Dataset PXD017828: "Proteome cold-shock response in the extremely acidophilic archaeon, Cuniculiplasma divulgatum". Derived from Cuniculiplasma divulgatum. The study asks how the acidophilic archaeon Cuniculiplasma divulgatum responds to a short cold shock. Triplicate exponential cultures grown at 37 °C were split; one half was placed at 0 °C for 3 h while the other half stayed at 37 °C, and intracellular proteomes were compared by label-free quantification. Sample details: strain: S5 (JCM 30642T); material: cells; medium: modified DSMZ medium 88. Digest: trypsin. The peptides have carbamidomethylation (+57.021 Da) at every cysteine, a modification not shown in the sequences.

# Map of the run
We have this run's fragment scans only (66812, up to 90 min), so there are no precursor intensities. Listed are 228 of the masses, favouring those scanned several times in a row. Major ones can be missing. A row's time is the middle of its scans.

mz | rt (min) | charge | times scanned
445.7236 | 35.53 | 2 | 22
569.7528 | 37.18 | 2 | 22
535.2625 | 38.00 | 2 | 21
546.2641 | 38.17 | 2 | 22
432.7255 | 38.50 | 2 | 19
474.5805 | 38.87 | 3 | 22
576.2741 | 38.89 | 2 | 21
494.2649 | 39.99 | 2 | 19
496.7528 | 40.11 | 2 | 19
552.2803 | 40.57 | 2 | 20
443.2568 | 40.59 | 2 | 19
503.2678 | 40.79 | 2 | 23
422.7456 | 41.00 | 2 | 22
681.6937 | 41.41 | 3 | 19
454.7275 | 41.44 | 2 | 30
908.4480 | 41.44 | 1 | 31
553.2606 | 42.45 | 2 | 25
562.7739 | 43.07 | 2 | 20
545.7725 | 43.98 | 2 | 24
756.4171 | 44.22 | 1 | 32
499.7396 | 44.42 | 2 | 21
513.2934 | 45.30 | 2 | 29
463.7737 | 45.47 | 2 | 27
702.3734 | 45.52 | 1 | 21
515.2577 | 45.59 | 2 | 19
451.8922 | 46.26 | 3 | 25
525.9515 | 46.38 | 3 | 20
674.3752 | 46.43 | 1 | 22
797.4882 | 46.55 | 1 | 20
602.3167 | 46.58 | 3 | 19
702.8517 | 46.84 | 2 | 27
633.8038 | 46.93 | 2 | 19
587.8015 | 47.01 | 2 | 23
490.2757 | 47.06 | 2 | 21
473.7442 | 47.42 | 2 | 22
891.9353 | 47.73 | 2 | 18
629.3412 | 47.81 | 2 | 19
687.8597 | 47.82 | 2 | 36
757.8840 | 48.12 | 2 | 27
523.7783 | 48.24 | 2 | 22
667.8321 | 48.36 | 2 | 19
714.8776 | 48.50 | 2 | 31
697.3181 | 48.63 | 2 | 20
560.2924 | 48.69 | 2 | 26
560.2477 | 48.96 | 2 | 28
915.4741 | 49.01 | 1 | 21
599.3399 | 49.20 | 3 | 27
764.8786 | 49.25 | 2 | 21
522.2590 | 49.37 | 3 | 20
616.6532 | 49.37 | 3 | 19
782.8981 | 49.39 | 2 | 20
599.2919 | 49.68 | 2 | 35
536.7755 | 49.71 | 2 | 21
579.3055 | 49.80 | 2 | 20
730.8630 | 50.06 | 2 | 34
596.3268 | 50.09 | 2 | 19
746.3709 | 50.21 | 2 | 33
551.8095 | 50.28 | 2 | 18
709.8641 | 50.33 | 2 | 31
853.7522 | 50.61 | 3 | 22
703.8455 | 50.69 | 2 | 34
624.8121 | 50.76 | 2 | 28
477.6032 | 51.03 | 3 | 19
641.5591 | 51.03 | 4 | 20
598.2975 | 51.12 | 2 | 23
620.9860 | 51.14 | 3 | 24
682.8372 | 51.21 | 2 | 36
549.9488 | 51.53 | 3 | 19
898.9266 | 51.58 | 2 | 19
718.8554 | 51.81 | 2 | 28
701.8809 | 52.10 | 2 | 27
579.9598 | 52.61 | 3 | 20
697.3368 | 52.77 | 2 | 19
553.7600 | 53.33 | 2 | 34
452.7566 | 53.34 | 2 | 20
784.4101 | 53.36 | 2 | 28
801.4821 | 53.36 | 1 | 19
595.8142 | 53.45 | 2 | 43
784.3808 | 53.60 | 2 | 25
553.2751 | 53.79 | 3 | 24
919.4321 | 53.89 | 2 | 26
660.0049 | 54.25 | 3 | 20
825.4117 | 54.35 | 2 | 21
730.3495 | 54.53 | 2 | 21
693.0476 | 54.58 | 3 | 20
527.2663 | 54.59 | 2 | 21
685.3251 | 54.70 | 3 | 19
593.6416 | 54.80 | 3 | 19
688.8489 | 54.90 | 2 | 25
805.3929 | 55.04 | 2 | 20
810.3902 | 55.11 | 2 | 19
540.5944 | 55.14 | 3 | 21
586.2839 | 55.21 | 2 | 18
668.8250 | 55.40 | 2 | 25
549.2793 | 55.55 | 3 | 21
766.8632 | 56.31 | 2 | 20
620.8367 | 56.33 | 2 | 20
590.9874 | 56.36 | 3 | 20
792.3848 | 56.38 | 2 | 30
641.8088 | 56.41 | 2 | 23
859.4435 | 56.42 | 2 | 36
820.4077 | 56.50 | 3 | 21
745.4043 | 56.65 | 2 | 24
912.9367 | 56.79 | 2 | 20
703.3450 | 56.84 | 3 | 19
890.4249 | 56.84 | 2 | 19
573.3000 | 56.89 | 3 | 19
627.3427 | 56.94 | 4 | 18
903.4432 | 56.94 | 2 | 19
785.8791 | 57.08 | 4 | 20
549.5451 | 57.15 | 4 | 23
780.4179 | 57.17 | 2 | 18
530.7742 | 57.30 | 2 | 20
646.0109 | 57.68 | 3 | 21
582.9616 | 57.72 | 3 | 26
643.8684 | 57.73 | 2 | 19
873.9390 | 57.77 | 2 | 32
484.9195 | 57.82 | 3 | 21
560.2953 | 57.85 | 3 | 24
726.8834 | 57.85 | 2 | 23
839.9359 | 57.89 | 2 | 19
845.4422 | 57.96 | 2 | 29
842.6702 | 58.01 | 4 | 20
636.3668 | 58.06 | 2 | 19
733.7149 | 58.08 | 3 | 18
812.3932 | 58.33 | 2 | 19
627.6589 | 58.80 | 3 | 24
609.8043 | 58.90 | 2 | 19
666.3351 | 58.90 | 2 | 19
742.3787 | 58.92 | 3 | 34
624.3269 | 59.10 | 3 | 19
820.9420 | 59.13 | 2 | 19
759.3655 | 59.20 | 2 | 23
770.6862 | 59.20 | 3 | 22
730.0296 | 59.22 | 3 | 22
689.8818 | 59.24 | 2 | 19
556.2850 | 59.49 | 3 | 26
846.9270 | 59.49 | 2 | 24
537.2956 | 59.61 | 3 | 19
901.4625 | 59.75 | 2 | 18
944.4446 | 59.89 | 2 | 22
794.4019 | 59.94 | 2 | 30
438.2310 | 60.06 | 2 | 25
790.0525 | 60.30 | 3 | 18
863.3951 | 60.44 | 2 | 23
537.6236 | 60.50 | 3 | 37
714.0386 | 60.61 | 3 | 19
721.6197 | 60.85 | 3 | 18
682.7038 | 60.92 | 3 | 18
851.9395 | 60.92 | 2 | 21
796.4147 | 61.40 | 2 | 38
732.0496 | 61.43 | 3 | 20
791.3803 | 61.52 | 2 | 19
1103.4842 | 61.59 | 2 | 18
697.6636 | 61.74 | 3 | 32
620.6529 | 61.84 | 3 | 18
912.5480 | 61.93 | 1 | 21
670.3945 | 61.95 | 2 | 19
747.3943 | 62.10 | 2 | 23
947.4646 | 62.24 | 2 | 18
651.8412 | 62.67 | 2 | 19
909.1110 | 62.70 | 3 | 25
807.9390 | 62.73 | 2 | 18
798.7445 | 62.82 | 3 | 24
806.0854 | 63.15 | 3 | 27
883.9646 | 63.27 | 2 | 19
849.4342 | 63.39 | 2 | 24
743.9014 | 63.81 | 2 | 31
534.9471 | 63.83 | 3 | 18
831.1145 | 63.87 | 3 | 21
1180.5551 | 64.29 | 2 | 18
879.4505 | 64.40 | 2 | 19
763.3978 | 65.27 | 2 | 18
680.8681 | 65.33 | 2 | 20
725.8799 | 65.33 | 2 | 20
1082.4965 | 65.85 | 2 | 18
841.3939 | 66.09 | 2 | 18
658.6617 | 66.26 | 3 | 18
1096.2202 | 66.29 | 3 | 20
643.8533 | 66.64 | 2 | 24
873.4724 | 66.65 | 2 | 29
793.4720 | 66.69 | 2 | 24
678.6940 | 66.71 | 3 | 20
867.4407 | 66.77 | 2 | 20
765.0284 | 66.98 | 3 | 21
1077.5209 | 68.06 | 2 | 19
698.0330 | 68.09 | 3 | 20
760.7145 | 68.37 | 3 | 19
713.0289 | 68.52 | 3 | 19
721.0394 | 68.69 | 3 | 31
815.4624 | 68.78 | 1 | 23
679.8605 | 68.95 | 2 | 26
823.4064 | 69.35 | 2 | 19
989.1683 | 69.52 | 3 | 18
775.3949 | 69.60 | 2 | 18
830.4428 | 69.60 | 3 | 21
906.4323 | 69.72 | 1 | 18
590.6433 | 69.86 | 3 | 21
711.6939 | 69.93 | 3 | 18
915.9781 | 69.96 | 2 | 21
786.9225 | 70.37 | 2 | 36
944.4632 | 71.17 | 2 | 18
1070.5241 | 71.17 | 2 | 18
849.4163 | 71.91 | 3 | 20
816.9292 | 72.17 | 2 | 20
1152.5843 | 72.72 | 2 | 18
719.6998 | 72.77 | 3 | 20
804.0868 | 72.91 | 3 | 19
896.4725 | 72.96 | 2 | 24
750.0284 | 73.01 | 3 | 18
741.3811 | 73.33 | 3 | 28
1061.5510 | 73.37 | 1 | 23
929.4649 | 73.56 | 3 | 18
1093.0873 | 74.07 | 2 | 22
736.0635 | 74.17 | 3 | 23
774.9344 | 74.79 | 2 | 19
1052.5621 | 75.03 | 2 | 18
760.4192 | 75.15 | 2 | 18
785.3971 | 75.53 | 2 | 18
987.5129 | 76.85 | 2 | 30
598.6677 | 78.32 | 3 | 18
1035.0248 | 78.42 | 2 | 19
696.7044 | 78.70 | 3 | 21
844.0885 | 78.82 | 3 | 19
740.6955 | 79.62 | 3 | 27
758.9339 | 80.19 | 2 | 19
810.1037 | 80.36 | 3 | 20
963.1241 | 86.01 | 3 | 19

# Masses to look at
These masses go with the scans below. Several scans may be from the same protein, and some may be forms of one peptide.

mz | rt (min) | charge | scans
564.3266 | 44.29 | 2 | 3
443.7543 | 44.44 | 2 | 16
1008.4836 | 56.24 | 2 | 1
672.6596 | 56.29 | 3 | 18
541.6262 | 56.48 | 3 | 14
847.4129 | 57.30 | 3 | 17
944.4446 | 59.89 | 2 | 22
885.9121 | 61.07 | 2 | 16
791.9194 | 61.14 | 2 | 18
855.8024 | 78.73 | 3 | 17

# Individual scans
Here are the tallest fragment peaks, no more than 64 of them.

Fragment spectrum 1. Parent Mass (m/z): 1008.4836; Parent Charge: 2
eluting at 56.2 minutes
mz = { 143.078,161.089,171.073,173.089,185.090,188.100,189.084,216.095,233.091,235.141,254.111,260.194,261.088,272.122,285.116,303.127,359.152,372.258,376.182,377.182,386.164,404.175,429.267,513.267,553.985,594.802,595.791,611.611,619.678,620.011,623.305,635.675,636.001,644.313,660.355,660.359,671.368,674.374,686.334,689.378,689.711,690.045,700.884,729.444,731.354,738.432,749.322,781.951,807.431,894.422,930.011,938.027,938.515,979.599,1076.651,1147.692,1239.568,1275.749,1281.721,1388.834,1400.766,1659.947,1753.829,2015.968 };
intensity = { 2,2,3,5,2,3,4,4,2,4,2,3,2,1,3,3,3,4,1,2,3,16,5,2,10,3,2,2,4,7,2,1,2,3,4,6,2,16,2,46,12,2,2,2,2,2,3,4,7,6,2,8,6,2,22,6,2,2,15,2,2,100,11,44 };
Candidate: VYNLTSVDMVYEDDPKK
How sure: highly likely, 90%
Source protein: Uridylate kinase (CSP5_1377, A0A1N5VGW0)
Peaks accounted for: y3 = 372.26 | y6 = 731.35 | y7 = 894.42 | y10 = 1239.57 | y15 = 1753.83 | b3 = 377.18 | a2 = 235.14 | p = 2015.97

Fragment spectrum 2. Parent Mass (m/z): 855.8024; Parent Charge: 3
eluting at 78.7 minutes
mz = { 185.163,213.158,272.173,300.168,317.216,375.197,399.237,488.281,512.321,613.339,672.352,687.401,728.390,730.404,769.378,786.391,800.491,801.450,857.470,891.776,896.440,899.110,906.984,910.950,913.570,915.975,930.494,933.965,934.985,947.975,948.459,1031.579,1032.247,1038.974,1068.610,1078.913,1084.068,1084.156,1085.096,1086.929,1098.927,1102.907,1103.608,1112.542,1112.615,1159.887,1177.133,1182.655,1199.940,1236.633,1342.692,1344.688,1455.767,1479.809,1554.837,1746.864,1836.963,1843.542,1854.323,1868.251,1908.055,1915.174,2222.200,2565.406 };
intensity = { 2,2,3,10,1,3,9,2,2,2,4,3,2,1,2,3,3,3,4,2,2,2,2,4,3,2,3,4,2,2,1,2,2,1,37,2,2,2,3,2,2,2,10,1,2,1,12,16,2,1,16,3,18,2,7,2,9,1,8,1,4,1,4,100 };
Candidate: IVMGGTVPGHTTDTVSVLLAEAVGIK
How sure: highly likely, 90%
Source protein: Uridylate kinase (CSP5_1377, A0A1N5VGW0)
Peaks accounted for: y3 = 317.22 | y7 = 687.40 | y8 = 800.49 | y9 = 913.57 | y19 = 1908.06 | y23 = 2222.20 | y24^2 = 1177.13 | b2 = 213.16 | y6-NH3^2 = 300.17 | a2 = 185.16 | p = 2565.41

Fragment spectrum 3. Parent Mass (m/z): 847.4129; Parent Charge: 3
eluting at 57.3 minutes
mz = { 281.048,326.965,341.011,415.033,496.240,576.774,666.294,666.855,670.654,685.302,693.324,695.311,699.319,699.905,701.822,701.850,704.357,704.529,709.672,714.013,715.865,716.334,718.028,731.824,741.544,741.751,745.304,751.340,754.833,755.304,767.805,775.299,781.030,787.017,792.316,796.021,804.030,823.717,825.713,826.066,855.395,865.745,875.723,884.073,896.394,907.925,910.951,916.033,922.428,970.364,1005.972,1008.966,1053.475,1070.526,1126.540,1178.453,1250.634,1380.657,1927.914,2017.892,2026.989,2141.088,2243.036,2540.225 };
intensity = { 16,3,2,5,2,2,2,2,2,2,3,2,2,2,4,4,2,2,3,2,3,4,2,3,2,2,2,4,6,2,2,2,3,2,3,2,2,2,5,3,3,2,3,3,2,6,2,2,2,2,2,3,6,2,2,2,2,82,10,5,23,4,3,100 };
Candidate: DSPTIVLYESDEEKNVASSELSK
How sure: about even, 60%
Close rivals: anything else (about even, 40%)
Source protein: Rhodanese-related sulfurtransferase (CPM_1162, A0A1R4A7P2), if the peptide is right
Peaks accounted for: y16^2 = 907.93 | y17 = 1927.91 | y18 = 2026.99 | y19^2 = 1070.53 | y7-NH3 = 704.36 | b5-H2O = 496.24 | p = 2540.23

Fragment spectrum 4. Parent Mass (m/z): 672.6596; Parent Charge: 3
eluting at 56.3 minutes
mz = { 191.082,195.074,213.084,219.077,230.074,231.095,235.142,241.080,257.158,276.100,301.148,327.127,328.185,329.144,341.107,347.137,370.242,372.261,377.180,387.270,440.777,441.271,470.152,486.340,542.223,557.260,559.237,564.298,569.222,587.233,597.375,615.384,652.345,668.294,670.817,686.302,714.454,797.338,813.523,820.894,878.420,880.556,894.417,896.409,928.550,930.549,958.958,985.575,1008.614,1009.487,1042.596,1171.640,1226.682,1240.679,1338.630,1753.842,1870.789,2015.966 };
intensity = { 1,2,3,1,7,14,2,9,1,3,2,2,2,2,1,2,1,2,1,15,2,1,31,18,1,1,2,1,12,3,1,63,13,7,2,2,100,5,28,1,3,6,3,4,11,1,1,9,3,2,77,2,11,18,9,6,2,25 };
Same neutral mass as scan 1, in a different charge state and at about the same time. The peaks in common include scan 1's b3, y3, y7 and y15.
Candidate: VYNLTSVDMVYEDDPKK
How sure: highly likely, 90%
Source protein: Uridylate kinase (CSP5_1377, A0A1N5VGW0)
Peaks accounted for: y3 = 372.26 | y7 = 894.42 | y11 = 1338.63 | y15 = 1753.84 | y16^2 = 958.96 | b3 = 377.18 | a2 = 235.14 | p = 2015.97

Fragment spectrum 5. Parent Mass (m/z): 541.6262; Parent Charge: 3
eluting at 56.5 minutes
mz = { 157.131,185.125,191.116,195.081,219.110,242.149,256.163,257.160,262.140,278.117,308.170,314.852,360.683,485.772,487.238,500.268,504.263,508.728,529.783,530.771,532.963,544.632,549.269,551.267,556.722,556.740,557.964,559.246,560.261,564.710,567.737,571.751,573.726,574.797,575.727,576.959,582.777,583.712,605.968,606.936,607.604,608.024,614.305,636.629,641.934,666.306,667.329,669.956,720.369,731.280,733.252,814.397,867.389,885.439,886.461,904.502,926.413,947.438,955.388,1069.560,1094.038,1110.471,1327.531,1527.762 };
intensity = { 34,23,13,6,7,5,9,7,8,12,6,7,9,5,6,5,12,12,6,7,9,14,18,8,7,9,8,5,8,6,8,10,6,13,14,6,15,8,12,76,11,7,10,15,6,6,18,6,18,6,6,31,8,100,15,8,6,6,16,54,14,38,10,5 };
Candidate: GHIPNSILAPYVEGR
How sure: about even, 60%
Close rivals: anything else (about even, 40%)
Source protein: Rhodanese-related sulfurtransferase (CPM_1162, A0A1R4A7P2), if the peptide is right
Peaks accounted for: y6 = 720.37 | y6^2 = 360.68 | y8 = 904.50 | b3 = 308.17 | b9-NH3 = 886.46

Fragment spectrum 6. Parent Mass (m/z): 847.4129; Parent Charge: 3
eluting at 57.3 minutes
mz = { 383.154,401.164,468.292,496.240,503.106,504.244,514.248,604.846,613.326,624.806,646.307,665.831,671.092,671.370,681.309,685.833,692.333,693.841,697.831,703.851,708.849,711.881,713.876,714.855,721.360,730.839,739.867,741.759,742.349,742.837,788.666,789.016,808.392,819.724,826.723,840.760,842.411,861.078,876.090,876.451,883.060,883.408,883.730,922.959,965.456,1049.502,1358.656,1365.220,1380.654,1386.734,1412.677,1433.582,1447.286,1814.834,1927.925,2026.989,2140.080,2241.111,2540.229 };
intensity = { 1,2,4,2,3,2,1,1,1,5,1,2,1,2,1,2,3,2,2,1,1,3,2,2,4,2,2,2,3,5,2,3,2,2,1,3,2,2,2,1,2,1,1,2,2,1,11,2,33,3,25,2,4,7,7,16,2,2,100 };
Candidate: DSPTIVLYESDEEKNVASSELSK
How sure: highly likely, 90%
Source protein: Rhodanese-related sulfurtransferase (CPM_1162, A0A1R4A7P2)
Peaks accounted for: y7 = 721.36 | y16 = 1814.83 | y17 = 1927.93 | y18 = 2026.99 | y19 = 2140.08 | y20 = 2241.11 | b4 = 401.16 | b5 = 514.25 | b6 = 613.33 | b4-H2O = 383.15 | b5-H2O = 496.24 | p = 2540.23

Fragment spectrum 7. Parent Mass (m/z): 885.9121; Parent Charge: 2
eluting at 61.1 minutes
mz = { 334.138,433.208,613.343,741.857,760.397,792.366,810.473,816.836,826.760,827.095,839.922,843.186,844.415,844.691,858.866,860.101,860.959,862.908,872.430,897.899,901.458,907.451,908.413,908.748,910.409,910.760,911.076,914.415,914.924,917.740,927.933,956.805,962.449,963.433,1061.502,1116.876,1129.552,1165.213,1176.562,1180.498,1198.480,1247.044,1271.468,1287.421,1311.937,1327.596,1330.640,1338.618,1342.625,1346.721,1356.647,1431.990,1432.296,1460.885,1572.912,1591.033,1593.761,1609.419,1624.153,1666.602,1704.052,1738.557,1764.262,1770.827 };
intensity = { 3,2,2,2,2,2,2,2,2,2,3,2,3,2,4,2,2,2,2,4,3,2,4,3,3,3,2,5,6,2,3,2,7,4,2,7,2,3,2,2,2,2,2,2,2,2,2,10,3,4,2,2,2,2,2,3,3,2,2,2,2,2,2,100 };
Candidate: GFEVYNVDGGMDALQR
How sure: highly likely, 90%
Source protein: Rhodanese-related sulfurtransferase (CPM_1162, A0A1R4A7P2)
Peaks accounted for: y9 = 962.45 | y10 = 1061.50 | y12 = 1338.62 | b3 = 334.14 | b4 = 433.21 | b7-NH3 = 792.37 | b9-H2O = 963.43

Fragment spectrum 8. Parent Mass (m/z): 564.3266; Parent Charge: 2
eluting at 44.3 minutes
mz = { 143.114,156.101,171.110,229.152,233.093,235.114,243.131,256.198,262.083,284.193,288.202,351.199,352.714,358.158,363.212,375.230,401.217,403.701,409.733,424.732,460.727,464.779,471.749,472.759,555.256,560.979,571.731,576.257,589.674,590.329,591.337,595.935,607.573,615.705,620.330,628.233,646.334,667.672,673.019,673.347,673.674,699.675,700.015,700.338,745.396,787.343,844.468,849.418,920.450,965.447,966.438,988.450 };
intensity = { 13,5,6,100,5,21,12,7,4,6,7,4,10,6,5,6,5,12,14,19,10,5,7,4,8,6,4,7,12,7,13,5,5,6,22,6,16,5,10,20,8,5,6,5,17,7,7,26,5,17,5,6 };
Candidate: IGIVVGGGQTAR
How sure: highly likely, 90%
Source protein: Uridylate kinase (CSP5_1377, A0A1N5VGW0)
Peaks accounted for: y7 = 646.33 | y8 = 745.40 | y9 = 844.47 | b2 = 171.11 | b3 = 284.19 | a3 = 256.20

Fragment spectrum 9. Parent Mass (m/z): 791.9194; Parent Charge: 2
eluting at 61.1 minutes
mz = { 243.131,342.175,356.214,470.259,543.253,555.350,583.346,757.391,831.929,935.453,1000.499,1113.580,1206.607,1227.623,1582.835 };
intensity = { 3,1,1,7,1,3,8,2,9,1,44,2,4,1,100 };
Candidate: LELNIPEDVNEAVK
How sure: highly likely, 90%
Source protein: Uridylate kinase (CSP5_1377, A0A1N5VGW0)
Peaks accounted for: y9 = 1000.50 | y10 = 1113.58 | y11 = 1227.62 | b2 = 243.13 | b3 = 356.21 | b4 = 470.26 | b5 = 583.35 | a5 = 555.35 | p = 1582.84

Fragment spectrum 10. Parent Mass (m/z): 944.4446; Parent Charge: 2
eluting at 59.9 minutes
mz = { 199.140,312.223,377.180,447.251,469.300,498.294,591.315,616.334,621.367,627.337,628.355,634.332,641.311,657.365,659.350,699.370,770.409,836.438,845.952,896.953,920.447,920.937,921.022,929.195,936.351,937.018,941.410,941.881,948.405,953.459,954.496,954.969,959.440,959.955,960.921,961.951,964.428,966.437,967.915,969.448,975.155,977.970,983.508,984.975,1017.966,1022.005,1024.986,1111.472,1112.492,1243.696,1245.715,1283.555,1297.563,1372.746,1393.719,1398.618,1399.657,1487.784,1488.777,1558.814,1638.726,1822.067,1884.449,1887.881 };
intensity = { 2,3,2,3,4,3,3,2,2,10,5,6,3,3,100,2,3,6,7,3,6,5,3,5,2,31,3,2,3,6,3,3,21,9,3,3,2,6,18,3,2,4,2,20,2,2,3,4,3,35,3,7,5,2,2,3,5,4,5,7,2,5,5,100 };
Candidate: VYNLTSVDMVYEDDPK
How sure: highly likely, 90%
Source protein: Uridylate kinase (CSP5_1377, A0A1N5VGW0)
Peaks accounted for: y9 = 1111.47 | y11 = 1297.56 | y12 = 1398.62 | b3 = 377.18 | b5 = 591.32 | p = 1887.88

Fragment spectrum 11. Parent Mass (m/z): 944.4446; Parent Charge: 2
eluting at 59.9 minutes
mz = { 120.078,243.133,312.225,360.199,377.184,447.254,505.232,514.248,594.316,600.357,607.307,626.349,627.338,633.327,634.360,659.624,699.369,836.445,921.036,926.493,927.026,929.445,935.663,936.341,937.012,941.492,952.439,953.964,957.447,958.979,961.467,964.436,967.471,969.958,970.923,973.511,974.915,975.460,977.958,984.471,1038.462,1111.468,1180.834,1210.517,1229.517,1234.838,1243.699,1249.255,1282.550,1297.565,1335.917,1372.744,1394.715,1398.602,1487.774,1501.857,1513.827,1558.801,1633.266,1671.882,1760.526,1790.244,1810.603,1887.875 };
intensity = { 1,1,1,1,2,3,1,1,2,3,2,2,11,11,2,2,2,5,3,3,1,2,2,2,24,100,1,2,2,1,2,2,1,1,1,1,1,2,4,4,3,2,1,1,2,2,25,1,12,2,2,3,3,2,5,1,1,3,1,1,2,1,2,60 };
The same precursor as scan 10 and at about the same time. Recurring here: scan 10's b3, y9, y11 and y12.
Candidate: VYNLTSVDMVYEDDPK
How sure: highly likely, 90%
Source protein: Uridylate kinase (CSP5_1377, A0A1N5VGW0)
Peaks accounted for: y9 = 1111.47 | y10 = 1210.52 | y11 = 1297.57 | y12 = 1398.60 | b3 = 377.18 | p = 1887.88

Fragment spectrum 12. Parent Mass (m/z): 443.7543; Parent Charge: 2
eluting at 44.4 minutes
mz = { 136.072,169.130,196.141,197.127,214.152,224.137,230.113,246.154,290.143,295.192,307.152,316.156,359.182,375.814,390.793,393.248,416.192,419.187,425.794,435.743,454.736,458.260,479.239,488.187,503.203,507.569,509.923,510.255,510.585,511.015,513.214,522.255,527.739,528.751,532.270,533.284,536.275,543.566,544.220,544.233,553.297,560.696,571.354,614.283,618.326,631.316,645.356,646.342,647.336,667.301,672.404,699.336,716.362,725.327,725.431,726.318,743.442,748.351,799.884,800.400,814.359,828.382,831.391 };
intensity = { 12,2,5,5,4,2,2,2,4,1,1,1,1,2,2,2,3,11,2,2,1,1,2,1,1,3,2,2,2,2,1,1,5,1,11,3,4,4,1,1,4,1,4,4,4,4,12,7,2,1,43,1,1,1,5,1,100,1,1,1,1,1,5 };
Candidate: QLLIEDR
How sure: highly likely, 90%
Source protein: Uridylate kinase (CSP5_1377, A0A1N5VGW0)
Peaks accounted for: y2 = 290.14 | y3 = 419.19 | y4 = 532.27 | y5 = 645.36 | b2-H2O = 224.14 | a2 = 214.15

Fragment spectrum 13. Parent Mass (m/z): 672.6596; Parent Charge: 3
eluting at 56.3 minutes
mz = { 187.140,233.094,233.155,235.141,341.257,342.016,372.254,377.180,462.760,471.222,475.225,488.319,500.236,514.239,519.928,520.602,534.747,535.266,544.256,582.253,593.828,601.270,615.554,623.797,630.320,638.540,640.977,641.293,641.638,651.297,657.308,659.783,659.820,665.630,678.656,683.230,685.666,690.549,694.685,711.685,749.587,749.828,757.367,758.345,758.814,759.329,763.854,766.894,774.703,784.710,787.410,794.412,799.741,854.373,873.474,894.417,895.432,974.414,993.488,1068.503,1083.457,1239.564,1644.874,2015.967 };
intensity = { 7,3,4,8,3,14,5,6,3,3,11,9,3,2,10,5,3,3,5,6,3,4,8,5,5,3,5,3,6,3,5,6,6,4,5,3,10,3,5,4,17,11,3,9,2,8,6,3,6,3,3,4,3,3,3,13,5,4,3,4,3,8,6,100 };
Same precursor as scan 4 and at about the same time. The peaks in common include that scan's b3, y3 and y7.
Candidate: VYNLTSVDMVYEDDPKK
How sure: highly likely, 90%
Source protein: Uridylate kinase (CSP5_1377, A0A1N5VGW0)
Peaks accounted for: y3 = 372.25 | y7 = 894.42 | y8 = 993.49 | y10 = 1239.56 | y13^2 = 763.85 | b3 = 377.18 | a2 = 235.14 | p = 2015.97

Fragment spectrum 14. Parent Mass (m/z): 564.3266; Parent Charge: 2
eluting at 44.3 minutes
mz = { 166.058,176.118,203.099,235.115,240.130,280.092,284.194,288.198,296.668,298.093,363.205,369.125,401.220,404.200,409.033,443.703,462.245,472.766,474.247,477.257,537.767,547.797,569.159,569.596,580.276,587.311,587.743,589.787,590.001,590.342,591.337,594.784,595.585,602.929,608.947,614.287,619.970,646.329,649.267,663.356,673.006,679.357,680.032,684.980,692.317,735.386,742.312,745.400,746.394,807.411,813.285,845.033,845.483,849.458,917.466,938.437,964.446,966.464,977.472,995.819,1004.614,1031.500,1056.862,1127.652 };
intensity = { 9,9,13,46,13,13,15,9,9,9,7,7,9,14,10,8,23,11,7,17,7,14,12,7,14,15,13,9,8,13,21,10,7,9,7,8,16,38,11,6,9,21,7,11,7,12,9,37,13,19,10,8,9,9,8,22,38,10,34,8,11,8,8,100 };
The same precursor as scan 8 and at about the same time. Recurring here: that scan's b3, y7 and y8.
Candidate: IGIVVGGGQTAR
How sure: highly likely, 90%
Source protein: Uridylate kinase (CSP5_1377, A0A1N5VGW0)
Peaks accounted for: y7 = 646.33 | y8 = 745.40 | b3 = 284.19 | p = 1127.65

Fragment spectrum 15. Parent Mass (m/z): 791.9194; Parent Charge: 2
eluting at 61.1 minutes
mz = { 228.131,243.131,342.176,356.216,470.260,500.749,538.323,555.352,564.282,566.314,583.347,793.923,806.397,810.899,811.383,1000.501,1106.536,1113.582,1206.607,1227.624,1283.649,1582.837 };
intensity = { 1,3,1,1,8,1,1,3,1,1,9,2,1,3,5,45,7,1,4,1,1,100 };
The same precursor as scan 9 and at about the same time. Recurring here: that scan's b2, b3, b4, b5, y9, y10 and y11.
Candidate: LELNIPEDVNEAVK
How sure: highly likely, 90%
Source protein: Uridylate kinase (CSP5_1377, A0A1N5VGW0)
Peaks accounted for: y9 = 1000.50 | y9^2 = 500.75 | y10 = 1113.58 | y11 = 1227.62 | b2 = 243.13 | b3 = 356.22 | b4 = 470.26 | b5 = 583.35 | b5-NH3 = 566.31 | a5 = 555.35 | p = 1582.84

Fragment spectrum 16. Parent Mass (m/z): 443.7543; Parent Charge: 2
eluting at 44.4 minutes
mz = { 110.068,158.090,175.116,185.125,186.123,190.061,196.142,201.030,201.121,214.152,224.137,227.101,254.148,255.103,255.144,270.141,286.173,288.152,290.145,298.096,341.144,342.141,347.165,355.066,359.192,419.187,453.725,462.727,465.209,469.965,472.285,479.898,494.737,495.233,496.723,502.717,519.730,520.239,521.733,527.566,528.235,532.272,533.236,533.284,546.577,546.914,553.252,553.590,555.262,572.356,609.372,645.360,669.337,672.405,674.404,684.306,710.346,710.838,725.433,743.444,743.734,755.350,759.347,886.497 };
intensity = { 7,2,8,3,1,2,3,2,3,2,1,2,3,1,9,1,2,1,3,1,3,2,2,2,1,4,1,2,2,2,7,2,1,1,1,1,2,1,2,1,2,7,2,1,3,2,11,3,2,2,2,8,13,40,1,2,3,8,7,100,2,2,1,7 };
The same precursor as scan 12 and at about the same time. Recurring here: scan 12's y2, y3, y4 and y5.
Candidate: QLLIEDR
How sure: highly likely, 90%
Source protein: Uridylate kinase (CSP5_1377, A0A1N5VGW0)
Peaks accounted for: y1 = 175.12 | y2 = 290.15 | y3 = 419.19 | y4 = 532.27 | y5 = 645.36 | y1-NH3 = 158.09 | b2-H2O = 224.14 | a2 = 214.15 | p = 886.50

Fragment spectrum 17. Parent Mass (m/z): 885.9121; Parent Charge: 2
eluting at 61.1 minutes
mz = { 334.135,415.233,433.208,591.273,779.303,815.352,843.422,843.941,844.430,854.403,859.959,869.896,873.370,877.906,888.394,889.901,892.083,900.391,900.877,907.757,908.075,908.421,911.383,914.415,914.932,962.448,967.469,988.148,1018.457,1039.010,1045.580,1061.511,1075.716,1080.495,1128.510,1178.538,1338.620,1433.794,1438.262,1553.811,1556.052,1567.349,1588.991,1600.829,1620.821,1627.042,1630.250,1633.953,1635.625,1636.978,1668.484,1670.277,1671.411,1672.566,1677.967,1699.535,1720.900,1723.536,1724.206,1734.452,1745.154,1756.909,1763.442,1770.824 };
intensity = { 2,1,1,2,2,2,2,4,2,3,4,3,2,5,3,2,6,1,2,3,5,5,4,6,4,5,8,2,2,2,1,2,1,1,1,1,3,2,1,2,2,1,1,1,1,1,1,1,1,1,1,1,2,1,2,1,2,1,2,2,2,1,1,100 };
The same precursor as scan 7 and at about the same time. The peaks in common include that scan's b3, b4, y9, y10 and y12.
Candidate: GFEVYNVDGGMDALQR
How sure: highly likely, 90%
Source protein: Rhodanese-related sulfurtransferase (CPM_1162, A0A1R4A7P2)
Peaks accounted for: y9 = 962.45 | y10 = 1061.51 | y12 = 1338.62 | b3 = 334.14 | b4 = 433.21 | p = 1770.82

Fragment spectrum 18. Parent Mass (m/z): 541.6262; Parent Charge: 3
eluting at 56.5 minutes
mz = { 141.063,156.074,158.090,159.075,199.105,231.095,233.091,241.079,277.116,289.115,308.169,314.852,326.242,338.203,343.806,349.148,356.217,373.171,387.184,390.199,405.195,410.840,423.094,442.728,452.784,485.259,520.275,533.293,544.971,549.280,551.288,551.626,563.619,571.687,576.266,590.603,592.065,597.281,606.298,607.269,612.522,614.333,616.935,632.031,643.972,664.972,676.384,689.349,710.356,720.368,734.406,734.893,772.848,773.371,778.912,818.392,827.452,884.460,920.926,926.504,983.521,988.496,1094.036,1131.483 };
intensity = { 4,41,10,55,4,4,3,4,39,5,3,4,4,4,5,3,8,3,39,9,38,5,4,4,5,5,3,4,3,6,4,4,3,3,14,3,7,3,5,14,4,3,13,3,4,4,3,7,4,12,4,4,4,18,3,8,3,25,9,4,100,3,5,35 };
Candidate: GHIPNSILAPYVEGR
How sure: about even, 60%
Close rivals: anything else (about even, 40%)
Source protein: Rhodanese-related sulfurtransferase (CPM_1162, A0A1R4A7P2), if the peptide is right
Peaks accounted for: y6 = 720.37 | b3 = 308.17 | b6 = 606.30 | y1-NH3 = 158.09 | b10-NH3 = 983.52

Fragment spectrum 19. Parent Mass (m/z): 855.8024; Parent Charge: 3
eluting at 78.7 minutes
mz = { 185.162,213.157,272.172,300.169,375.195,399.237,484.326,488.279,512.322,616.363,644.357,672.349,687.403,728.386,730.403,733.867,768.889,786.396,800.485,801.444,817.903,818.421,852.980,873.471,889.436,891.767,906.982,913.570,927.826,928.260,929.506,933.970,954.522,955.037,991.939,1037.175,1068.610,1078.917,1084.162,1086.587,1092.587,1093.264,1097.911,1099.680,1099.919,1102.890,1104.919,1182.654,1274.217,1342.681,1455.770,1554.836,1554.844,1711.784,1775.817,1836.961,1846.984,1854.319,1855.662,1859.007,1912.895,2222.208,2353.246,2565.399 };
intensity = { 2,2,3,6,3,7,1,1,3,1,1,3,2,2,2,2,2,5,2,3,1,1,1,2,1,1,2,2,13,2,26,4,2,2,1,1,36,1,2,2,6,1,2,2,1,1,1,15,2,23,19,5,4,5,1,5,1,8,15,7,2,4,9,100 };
Same precursor as scan 2 and at about the same time. Recurring here: that scan's b2, y7, y8, y9 and y23.
Candidate: IVMGGTVPGHTTDTVSVLLAEAVGIK
How sure: highly likely, 90%
Source protein: Uridylate kinase (CSP5_1377, A0A1N5VGW0)
Peaks accounted for: y6 = 616.36 | y7 = 687.40 | y8 = 800.49 | y9 = 913.57 | y11 = 1099.68 | y19^2 = 954.52 | y23 = 2222.21 | y24 = 2353.25 | b2 = 213.16 | b15^2 = 733.87 | y6-NH3^2 = 300.17 | b17-H2O^2 = 817.90 | a2 = 185.16 | p = 2565.40

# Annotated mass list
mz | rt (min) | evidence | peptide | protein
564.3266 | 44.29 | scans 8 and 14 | IGIVVGGGQTAR | Uridylate kinase (A0A1N5VGW0)
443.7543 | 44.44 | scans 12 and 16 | QLLIEDR | Uridylate kinase (A0A1N5VGW0)
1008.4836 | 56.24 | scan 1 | VYNLTSVDMVYEDDPKK | Uridylate kinase (A0A1N5VGW0)
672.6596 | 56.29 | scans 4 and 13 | VYNLTSVDMVYEDDPKK | Uridylate kinase (A0A1N5VGW0)
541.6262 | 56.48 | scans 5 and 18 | GHIPNSILAPYVEGR (uncertain) | Rhodanese-related sulfurtransferase (A0A1R4A7P2), if the peptide is right
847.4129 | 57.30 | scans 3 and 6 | DSPTIVLYESDEEKNVASSELSK | Rhodanese-related sulfurtransferase (A0A1R4A7P2)
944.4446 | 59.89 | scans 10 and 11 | VYNLTSVDMVYEDDPK | Uridylate kinase (A0A1N5VGW0)
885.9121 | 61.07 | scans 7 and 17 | GFEVYNVDGGMDALQR | Rhodanese-related sulfurtransferase (A0A1R4A7P2)
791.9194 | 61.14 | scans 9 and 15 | LELNIPEDVNEAVK | Uridylate kinase (A0A1N5VGW0)
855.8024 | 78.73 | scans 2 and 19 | IVMGGTVPGHTTDTVSVLLAEAVGIK | Uridylate kinase (A0A1N5VGW0)

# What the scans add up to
- Scans 1, 2, 4, 8, 9, 10, 11, 12, 13, 14, 15, 16 and 19: 6 peptides of Uridylate kinase (CSP5_1377, A0A1N5VGW0). These scans cover residues 41-52, 90-136 and 138-154 of its 229 residues.
- Scans 6, 7 and 17: 2 peptides of Rhodanese-related sulfurtransferase (CPM_1162, A0A1R4A7P2). These scans cover residues 58-80 and 180-195 of its 199 residues. Scans 3, 5 and 18 may belong here too.